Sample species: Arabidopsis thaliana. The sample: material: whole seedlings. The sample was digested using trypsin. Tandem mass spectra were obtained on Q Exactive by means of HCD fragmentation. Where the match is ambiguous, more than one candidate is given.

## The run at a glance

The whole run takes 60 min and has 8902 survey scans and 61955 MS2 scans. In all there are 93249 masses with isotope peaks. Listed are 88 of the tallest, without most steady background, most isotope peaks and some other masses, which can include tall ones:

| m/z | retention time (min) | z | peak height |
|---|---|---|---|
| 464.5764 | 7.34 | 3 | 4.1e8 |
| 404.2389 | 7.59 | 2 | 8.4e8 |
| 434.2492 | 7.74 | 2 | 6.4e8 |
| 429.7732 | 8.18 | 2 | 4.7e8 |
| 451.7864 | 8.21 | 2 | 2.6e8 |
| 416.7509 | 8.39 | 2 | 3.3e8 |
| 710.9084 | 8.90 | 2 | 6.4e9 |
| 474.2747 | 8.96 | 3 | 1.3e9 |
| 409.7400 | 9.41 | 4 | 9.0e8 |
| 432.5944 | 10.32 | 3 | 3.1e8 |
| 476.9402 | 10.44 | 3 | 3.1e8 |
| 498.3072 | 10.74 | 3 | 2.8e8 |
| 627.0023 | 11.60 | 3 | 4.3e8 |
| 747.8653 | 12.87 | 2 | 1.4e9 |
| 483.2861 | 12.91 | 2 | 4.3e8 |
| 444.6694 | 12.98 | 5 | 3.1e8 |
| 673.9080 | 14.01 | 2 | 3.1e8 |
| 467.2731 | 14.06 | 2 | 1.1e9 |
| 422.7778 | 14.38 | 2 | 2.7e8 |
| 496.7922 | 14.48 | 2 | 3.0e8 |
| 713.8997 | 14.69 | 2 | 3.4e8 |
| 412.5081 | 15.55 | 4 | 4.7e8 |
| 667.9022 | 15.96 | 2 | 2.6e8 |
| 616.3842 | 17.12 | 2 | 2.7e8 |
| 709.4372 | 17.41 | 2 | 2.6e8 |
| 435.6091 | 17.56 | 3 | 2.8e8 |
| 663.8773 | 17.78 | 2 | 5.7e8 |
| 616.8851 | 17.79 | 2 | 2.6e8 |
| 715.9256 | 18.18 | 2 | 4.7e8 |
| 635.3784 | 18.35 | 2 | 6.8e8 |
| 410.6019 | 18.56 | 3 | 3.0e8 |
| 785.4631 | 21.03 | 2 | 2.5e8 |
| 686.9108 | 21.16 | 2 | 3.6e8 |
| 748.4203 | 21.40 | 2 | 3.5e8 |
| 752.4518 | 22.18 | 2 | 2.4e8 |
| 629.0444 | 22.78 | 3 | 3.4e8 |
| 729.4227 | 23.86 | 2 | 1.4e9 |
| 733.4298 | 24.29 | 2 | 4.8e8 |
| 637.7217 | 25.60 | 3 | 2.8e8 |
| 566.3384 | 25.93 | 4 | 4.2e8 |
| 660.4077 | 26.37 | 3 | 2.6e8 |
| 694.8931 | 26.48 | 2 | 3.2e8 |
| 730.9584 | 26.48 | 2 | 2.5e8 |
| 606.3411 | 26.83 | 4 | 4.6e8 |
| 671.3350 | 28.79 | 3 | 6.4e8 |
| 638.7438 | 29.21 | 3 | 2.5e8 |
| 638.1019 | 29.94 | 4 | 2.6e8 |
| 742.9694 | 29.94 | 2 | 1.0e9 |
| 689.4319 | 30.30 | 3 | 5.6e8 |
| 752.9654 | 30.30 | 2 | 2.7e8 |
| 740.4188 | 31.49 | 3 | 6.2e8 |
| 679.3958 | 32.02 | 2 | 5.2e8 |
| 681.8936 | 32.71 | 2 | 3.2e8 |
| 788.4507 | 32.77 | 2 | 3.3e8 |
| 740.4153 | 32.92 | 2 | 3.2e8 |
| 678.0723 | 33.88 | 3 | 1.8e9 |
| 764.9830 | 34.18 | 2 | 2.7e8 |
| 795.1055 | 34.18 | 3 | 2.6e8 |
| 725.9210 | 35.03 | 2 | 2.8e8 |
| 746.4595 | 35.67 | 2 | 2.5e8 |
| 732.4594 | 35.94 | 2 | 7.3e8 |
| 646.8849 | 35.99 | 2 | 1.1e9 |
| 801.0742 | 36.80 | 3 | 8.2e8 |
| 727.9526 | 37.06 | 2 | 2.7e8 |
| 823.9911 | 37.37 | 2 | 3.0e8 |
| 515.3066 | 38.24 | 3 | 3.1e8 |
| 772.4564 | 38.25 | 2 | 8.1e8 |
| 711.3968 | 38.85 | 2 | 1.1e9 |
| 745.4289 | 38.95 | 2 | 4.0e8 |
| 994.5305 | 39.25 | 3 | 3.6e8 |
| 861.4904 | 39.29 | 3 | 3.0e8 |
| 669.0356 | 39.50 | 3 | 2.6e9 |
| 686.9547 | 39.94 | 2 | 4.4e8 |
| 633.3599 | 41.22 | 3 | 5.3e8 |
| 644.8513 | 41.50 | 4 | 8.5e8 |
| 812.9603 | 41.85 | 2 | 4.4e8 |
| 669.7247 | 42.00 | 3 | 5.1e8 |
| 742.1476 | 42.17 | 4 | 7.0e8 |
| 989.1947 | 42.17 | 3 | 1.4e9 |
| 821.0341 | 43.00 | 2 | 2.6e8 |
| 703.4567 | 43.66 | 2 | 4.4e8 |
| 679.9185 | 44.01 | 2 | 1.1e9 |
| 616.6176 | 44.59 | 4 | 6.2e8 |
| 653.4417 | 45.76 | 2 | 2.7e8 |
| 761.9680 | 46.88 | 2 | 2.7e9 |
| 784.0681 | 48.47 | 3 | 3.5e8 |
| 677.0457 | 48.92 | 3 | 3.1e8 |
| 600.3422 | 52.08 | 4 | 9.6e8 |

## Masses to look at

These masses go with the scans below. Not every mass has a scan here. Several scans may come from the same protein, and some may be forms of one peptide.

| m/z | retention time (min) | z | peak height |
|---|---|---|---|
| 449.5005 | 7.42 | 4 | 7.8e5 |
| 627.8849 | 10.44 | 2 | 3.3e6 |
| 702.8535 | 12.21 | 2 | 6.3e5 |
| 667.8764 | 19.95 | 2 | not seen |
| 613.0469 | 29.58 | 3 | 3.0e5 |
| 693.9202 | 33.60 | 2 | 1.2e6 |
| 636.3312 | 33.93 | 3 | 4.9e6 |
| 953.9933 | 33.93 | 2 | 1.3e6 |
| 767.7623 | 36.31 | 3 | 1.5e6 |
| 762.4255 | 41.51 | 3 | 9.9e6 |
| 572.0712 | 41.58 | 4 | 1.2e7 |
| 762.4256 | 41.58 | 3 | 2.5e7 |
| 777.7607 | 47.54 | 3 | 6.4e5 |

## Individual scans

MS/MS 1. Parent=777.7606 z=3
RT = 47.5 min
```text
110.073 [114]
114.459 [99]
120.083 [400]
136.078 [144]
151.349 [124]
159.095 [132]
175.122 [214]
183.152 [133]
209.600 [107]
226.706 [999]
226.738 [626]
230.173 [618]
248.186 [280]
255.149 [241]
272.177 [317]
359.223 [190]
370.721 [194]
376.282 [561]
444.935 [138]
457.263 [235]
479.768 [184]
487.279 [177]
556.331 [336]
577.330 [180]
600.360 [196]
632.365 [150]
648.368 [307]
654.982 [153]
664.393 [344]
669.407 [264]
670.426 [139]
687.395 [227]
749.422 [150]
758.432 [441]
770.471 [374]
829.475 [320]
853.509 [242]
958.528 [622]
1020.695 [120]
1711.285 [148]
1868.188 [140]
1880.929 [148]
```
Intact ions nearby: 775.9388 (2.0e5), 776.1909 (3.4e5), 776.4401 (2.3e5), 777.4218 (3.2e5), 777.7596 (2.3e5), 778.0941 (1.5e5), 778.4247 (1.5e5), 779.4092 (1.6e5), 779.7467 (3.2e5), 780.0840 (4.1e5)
Ions assigned: none made
Likeliest peptide: not identified

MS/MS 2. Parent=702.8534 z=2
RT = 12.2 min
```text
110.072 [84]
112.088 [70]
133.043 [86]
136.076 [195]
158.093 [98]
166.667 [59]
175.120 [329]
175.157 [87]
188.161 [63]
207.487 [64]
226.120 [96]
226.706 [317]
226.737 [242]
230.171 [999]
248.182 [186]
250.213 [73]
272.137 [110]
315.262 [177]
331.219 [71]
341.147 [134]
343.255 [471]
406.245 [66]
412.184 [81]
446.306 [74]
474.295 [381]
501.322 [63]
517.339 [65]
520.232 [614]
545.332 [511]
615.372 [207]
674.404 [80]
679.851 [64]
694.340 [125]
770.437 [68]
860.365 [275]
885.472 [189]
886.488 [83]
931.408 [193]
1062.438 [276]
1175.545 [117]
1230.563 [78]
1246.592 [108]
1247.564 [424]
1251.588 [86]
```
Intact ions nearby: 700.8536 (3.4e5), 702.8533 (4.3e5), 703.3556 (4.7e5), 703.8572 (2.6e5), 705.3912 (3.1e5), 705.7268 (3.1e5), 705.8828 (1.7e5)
Ions assigned:
y1 +R 175.120
y4 +AC[Carbamidomethyl]N 520.232
y7 +PQD 860.365
y8 +A 931.408
y9 +M 1062.438
b1 +[TMT6plex]-L 343.255
b2 +M 474.295
b3 +A 545.332
b5 +PQ 770.437
b6 +D 885.472
b9 +AC[Carbamidomethyl]N 1230.563
y1-NH3 158.093
y2-NH3 272.137
a1 315.262
a2 446.306
a3 517.339
parent-NH3 2+ 694.340
int(PQ) 226.120
int(PQD) 341.147
int(APQD) 412.184
imm R-NH3 112.088
imm C(cam) 133.043
tag ion 230.171
b6 isotope 886.488
Likeliest peptide: [TMT6plex]-LMAPQDAC[Carbamidomethyl]NR
Match confidence: confident
Close rivals: n/a
Source protein: Protein OBERON 2 (OBE2, Q9LUB7)

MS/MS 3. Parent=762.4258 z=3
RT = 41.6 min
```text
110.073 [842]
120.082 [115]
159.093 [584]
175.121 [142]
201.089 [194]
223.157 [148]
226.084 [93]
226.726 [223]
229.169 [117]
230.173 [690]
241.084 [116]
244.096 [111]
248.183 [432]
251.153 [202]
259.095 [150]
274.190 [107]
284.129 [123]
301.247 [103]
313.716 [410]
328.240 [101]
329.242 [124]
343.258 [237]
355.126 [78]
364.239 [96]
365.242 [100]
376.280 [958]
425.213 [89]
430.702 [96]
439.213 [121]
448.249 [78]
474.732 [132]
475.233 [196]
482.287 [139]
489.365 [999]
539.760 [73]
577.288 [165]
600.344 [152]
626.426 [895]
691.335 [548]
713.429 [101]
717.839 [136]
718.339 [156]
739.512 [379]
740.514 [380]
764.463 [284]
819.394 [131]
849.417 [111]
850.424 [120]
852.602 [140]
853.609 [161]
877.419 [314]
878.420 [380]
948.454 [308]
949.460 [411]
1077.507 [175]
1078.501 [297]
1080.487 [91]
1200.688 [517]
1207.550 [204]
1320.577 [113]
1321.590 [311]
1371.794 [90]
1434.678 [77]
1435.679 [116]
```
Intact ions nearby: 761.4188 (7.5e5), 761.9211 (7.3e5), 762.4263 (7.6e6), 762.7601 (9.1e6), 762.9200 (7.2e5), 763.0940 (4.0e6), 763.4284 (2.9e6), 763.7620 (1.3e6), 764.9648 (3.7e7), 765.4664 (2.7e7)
Ions assigned:
y1 +K[TMT6plex] 376.280
y2 +L 489.365
y3 +H 626.426
y3 2+ 313.716
y4 +I 739.512
y5 +L 852.602
b2 +[TMT6plex]-SM 448.249
b3 +E 577.288
b4 +N 691.335
b5 +W 877.419
b6 +A 948.454
b7 +E 1077.507
b9 +EN 1320.577
a5 849.417
int(AE) 201.089
int(IH-CO) 223.157
int(EN-H2O) 226.084
int(EE-H2O) 241.084
int(EN) 244.096
int(IH) 251.153
int(EE) 259.095
int(LIH) 364.239
imm H 110.073
imm W 159.093
tag ion 230.173
a5 isotope 850.424
Likeliest peptide: [TMT6plex]-SMENWAEENLLIHLK[TMT6plex]
Match confidence: confident
Close rivals: n/a
Source protein: Stearoyl-[acyl-carrier-protein] 9-desaturase 7, chloroplastic (FAB2, O22832)

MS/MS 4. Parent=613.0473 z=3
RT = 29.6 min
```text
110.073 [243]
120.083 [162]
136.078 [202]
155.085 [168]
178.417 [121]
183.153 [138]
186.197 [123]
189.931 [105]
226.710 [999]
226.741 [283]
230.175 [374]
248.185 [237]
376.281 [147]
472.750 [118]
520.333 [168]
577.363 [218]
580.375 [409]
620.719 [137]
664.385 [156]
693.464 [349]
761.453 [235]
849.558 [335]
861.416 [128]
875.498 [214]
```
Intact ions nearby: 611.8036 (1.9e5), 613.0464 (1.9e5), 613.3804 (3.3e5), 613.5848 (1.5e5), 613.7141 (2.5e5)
Ions assigned:
y1 +K[TMT6plex] 376.281
y3 +SG 520.333
y4 +G 577.363
y5 +S 664.385
y6 +P 761.453
y8 +GG 875.498
b4 580.375
b5 +I 693.464
b7 +VG 849.558
tag ion 230.175
Likeliest peptide: [TMT6plex]-GPPVIVGIGGPSGSGK[TMT6plex]
Match confidence: confident
Close rivals: n/a
Source protein: P-loop containing nucleoside triphosphate hydrolases superfamily protein (At2g01460, F4INB5)

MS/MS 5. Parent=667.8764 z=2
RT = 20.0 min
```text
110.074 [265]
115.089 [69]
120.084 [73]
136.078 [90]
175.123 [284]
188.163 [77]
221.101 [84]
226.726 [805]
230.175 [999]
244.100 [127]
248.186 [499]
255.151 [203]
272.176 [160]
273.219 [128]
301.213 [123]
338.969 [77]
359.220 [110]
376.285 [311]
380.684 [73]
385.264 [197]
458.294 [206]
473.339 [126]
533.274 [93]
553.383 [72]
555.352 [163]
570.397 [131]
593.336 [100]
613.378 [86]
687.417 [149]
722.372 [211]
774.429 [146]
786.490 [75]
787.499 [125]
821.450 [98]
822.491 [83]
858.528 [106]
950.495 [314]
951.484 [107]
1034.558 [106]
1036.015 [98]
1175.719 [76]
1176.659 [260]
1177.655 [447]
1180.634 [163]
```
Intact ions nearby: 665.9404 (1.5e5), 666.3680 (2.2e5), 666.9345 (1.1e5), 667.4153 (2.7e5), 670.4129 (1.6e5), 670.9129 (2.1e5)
Ions assigned:
y1 +R 175.123
y2 +P 272.176
y3 +L 385.264
y5 +VE 613.378
y8 +YEE 1034.558
b1 +[TMT6plex]-A 301.213
b3 +YE 593.336
b4 +E 722.372
b5 +V 821.450
b6 +E 950.495
y2-NH3 255.151
a1 273.219
imm Y 136.078
tag ion 230.175
b6 isotope 951.484
Likeliest peptide: [TMT6plex]-AYEEVELPR
Match confidence: confident
Close rivals: n/a
Source protein: Coiled-coil domain-containing protein (AXX17_At1g16980, A0A178WLE6)

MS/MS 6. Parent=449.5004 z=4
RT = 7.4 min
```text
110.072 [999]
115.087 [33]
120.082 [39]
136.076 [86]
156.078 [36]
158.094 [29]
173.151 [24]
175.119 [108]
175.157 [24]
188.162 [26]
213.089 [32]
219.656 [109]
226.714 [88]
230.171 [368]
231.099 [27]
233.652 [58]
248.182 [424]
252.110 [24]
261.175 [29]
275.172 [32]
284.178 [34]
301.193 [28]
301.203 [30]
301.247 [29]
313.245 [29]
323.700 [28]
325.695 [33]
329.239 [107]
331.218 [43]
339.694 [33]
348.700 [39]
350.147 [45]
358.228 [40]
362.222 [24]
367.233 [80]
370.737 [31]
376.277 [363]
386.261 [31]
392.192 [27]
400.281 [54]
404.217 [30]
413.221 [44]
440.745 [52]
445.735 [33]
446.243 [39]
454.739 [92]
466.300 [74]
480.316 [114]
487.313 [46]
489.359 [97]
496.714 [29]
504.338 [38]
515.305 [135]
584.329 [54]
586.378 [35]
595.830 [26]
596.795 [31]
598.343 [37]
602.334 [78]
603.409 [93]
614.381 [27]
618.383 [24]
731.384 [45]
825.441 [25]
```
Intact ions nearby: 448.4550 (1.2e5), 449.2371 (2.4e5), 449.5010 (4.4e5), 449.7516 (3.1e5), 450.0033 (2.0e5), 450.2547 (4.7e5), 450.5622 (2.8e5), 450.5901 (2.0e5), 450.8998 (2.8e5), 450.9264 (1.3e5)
Ions assigned:
y1 +K[TMT6plex] 376.277
y2 +L 489.359
y3 +N 603.409
y4 2+ +H 370.737
b1 +[TMT6plex]-V 329.239
b2 +H 466.300
b2 2+ 233.652
b3 2+ +T 284.178
b4 2+ +E 348.700
b5 +E 825.441
b5 2+ 413.221
b8 2+ +TEH 596.795
y3-NH3 586.378
y4-NH3 2+ 362.222
b3-H2O 2+ 275.172
b4-H2O 2+ 339.694
b5-H2O 2+ 404.217
b6-H2O 2+ 454.739
a1 301.247
int(TE-H2O) 213.089
int(TE) 231.099
int(HN) 252.110
imm H 110.072
tag ion 230.171
Likeliest peptide: [TMT6plex]-VHTEETEHNLK[TMT6plex]
Match confidence: probable
Close rivals: n/a
Source protein: Probable disease resistance protein At5g66910 (At5g66910, Q9FKZ0)

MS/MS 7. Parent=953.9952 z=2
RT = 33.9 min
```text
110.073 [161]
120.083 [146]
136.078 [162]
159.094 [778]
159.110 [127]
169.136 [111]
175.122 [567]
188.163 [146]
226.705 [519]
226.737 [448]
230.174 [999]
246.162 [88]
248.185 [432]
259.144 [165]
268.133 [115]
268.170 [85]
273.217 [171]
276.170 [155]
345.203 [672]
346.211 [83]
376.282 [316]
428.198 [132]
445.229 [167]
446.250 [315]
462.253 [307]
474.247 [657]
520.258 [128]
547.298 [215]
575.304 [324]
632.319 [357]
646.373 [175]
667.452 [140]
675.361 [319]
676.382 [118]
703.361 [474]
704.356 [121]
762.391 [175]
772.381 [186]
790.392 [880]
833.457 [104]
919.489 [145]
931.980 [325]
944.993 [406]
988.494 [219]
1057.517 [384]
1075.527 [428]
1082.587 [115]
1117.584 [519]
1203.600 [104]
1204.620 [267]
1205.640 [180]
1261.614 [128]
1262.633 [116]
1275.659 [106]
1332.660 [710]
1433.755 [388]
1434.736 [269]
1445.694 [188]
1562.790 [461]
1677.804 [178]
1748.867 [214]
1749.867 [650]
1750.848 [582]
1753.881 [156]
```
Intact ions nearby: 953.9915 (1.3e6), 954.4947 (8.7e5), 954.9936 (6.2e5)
Ions assigned:
y1 +R 175.122
y2 +T 276.170
y3 +W 462.253
y5 +AI 646.373
y7 +SW 919.489
y9 +PT 1117.584
y10 +S 1204.620
y11 +A 1275.659
y13 +TG 1433.755
y14 +E 1562.790
b1 +[TMT6plex]-D 345.203
b2 +E 474.247
b3 +T 575.304
b4 +G 632.319
b5 +A 703.361
b6 +S 790.392
b8 +PT 988.494
b9 +S 1075.527
b10 +W 1261.614
b11 +A 1332.660
y2-NH3 259.144
y3-NH3 445.229
b6-H2O 772.381
b9-H2O 1057.517
a2 446.250
a3 547.298
a5 675.361
a6 762.391
parent-H2O 2+ 944.993
imm W 159.094
tag ion 230.174
b1 isotope 346.211
b5 isotope 704.356
y10 isotope 1205.640
b10 isotope 1262.633
y13 isotope 1434.736
Likeliest peptide: [TMT6plex]-DETGASPTSWAIWTR
Match confidence: confident
Close rivals: n/a
Source protein: Stearoyl-[acyl-carrier-protein] 9-desaturase 7, chloroplastic (FAB2, O22832)

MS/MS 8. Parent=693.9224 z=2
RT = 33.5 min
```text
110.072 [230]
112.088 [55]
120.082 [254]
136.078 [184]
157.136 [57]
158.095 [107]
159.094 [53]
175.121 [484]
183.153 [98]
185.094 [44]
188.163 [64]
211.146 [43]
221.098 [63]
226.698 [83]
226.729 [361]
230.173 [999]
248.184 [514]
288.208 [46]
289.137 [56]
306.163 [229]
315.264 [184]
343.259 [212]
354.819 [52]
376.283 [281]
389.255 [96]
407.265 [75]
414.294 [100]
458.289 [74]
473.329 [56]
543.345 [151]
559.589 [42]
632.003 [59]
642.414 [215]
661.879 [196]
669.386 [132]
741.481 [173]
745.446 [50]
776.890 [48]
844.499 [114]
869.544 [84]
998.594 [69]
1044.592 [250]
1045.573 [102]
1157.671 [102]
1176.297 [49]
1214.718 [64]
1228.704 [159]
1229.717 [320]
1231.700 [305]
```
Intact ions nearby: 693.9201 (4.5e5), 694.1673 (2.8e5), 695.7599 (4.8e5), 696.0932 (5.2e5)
Ions assigned:
y1 +R 175.121
y2 +L 288.208
y3 +T 389.255
y6 +VQE 745.446
y7 +V 844.499
y9 +AE 1044.592
b1 +[TMT6plex]-I 343.259
b2 +A 414.294
b3 +E 543.345
b4 +V 642.414
b5 +V 741.481
b6 +Q 869.544
b7 +E 998.594
y1-NH3 158.095
a1 315.264
imm R-NH3 112.088
tag ion 230.173
Likeliest peptide: [TMT6plex]-IAEVVQETLR
Match confidence: confident
Close rivals: n/a
Source protein: Protein OBERON 2 (OBE2, Q9LUB7)

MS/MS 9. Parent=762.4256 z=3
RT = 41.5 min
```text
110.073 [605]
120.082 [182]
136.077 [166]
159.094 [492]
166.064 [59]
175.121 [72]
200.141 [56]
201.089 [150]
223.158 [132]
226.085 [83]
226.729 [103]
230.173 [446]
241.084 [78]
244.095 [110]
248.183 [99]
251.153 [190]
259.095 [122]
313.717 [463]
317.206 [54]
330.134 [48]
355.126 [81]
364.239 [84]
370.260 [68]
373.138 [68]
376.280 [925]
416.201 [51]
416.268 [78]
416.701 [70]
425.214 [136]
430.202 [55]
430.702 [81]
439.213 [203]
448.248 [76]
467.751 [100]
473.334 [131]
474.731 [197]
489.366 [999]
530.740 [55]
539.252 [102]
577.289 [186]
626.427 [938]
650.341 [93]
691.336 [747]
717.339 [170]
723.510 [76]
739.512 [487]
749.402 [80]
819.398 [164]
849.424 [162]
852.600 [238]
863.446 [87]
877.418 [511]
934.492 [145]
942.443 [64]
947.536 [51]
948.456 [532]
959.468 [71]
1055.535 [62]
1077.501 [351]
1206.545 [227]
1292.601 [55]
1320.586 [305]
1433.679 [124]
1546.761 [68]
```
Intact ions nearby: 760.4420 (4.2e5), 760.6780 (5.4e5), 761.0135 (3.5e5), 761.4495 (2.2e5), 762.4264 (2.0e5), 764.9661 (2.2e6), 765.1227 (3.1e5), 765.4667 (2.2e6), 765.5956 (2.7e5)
The same precursor as scan 3 and at about the same time. Shared peaks include that scan's b7, b9, y1, y2, y3, y3 2+, y4 and y5.
Ions assigned:
y1 +K[TMT6plex] 376.280
y2 +L 489.366
y3 +H 626.427
y3 2+ 313.717
y4 +I 739.512
y4 2+ 370.260
y5 +L 852.600
b1 +[TMT6plex]-S 317.206
b2 +M 448.248
b3 +E 577.289
b4 +N 691.336
b5 +W 877.418
b6 +A 948.456
b7 +E 1077.501
b8 +E 1206.545
b9 +N 1320.586
b10 +L 1433.679
b11 +L 1546.761
a5 849.424
a9 1292.601
int(AE) 201.089
int(IH-CO) 223.158
int(EN-H2O) 226.085
int(EE-H2O) 241.084
int(EN) 244.095
int(IH) 251.153
int(EE) 259.095
int(AEE) 330.134
int(EEN-H2O) 355.126
int(LIH) 364.239
int(EEN) 373.138
imm H 110.073
imm W 159.094
tag ion 230.173
Likeliest peptide: [TMT6plex]-SMENWAEENLLIHLK[TMT6plex]
Match confidence: confident
Close rivals: n/a
Source protein: Stearoyl-[acyl-carrier-protein] 9-desaturase 7, chloroplastic (FAB2, O22832)

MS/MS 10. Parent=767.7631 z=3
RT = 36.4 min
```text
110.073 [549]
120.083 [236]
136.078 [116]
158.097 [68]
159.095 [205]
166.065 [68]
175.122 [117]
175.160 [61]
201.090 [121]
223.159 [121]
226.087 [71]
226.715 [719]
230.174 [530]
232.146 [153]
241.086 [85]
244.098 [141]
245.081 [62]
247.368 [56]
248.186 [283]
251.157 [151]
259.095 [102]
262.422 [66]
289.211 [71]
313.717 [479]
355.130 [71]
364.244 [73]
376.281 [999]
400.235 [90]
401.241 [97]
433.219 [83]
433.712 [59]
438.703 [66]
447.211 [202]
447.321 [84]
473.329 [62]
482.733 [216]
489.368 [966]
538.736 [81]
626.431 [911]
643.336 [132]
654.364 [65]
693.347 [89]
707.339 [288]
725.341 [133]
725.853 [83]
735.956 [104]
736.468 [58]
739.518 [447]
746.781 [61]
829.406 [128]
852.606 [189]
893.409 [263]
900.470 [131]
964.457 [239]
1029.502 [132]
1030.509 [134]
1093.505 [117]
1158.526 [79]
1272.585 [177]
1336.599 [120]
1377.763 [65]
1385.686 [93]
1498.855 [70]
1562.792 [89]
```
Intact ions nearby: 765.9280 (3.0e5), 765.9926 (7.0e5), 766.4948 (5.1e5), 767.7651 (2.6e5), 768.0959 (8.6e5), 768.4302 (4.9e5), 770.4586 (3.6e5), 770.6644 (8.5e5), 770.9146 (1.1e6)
Against scan 3, this peptide measures about 16.01 Da heavier. Shared peaks include that scan's y1, y2, y3, y3 2+, y4 and y5. Shifted by that mass: that scan's b4 to 707.339, b6 to 964.457, b7 to 1093.505, b9 to 1336.599.
Ions assigned:
y1 +K[TMT6plex] 376.281
y2 +L 489.368
y3 +H 626.431
y3 2+ 313.717
y4 +I 739.518
y5 +L 852.606
b4 707.339
b5 +W 893.409
b6 +A 964.457
b7 +E 1093.505
b9 +EN 1336.599
b11 +LL 1562.792
b4-CH4SO 643.336
b6-CH4SO 900.470
b7-CH4SO 1029.502
b9-CH4SO 1272.585
b10-CH4SO 1385.686
a1 289.211
int(AE) 201.090
int(IH-CO) 223.159
int(EN-H2O) 226.087
int(EE-H2O) 241.086
int(EN) 244.098
int(IH) 251.157
int(EE) 259.095
int(LIH) 364.244
imm H 110.073
imm W 159.095
tag ion 230.174
b7-CH4SO isotope 1030.509
Likeliest peptide: [TMT6plex]-SM[Oxidation]ENWAEENLLIHLK[TMT6plex]
Match confidence: confident
Close rivals: n/a
Source protein: Stearoyl-[acyl-carrier-protein] 9-desaturase 7, chloroplastic (FAB2, O22832)

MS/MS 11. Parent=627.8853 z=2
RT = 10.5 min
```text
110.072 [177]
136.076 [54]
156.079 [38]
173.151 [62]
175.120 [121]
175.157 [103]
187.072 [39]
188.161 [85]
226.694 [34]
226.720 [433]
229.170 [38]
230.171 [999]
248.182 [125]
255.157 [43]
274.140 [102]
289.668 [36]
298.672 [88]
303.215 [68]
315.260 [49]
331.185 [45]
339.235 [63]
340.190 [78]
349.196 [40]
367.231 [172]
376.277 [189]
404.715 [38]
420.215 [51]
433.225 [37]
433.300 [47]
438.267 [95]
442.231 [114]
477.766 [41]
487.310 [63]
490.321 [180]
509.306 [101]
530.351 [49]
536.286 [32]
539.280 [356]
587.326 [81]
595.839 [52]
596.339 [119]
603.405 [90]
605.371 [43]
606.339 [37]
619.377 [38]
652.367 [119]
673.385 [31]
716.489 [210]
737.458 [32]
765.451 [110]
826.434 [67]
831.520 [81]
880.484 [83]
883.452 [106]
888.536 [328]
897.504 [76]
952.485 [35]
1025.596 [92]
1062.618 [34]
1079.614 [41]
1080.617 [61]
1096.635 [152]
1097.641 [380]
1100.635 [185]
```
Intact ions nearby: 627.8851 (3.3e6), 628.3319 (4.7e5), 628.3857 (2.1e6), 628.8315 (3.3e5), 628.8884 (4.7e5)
Ions assigned:
y1 +K[TMT6plex] 376.277
y2 +N 490.321
y3 +L 603.405
y4 +L 716.489
y5 +D 831.520
y6 +G 888.536
b1 +[TMT6plex]-H 367.231
b3 +GD 539.280
b4 +L 652.367
b5 +L 765.451
a1 339.235
a5 737.458
parent-NH3 2+ 619.377
imm H 110.072
tag ion 230.171
Likeliest peptide: [TMT6plex]-HGDLLNK[TMT6plex]
Match confidence: confident
Close rivals: n/a
Source protein: Stearoyl-[acyl-carrier-protein] 9-desaturase 7, chloroplastic (FAB2, O22832) (or a close relative)

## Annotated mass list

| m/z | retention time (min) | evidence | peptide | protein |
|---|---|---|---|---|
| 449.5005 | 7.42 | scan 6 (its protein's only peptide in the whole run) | [TMT6plex]-VHTEETEHNLK[TMT6plex] | At5g66910 (rests on one peptide) |
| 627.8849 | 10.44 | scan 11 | [TMT6plex]-HGDLLNK[TMT6plex] | FAB2 (or a close relative) |
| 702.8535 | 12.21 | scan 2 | [TMT6plex]-LMAPQDAC[Carbamidomethyl]NR | OBE2 |
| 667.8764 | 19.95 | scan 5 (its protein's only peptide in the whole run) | [TMT6plex]-AYEEVELPR | Coiled-coil domain-containing protein (A0A178WLE6) (rests on one peptide) |
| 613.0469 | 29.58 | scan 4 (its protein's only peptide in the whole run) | [TMT6plex]-GPPVIVGIGGPSGSGK[TMT6plex] | P-loop containing nucleoside triphosphate hydrolases superfamily protein (F4INB5) (rests on one peptide) |
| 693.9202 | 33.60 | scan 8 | [TMT6plex]-IAEVVQETLR | OBE2 |
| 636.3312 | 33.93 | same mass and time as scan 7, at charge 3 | [TMT6plex]-DETGASPTSWAIWTR | FAB2 |
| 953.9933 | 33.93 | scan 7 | [TMT6plex]-DETGASPTSWAIWTR | FAB2 |
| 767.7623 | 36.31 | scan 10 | [TMT6plex]-SM[Oxidation]ENWAEENLLIHLK[TMT6plex] | FAB2 |
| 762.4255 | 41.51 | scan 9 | [TMT6plex]-SMENWAEENLLIHLK[TMT6plex] | FAB2 |
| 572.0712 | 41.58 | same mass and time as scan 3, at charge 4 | [TMT6plex]-SMENWAEENLLIHLK[TMT6plex] | FAB2 |
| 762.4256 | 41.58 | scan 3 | [TMT6plex]-SMENWAEENLLIHLK[TMT6plex] | FAB2 |
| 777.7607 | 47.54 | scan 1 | not assigned | - |

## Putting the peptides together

- Scans 2 and 8: 2 peptides of Protein OBERON 2 (OBE2, Q9LUB7). These scans cover residues 383-402 of its 574 residues.
- Scans 3, 7, 9, 10 and 11: 3 peptides of Stearoyl-[acyl-carrier-protein] 9-desaturase 7, chloroplastic (FAB2, O22832). These scans cover residues 80-94, 161-175 and 184-190 of its 401 residues. 1 of the peptides could also come from a close relative.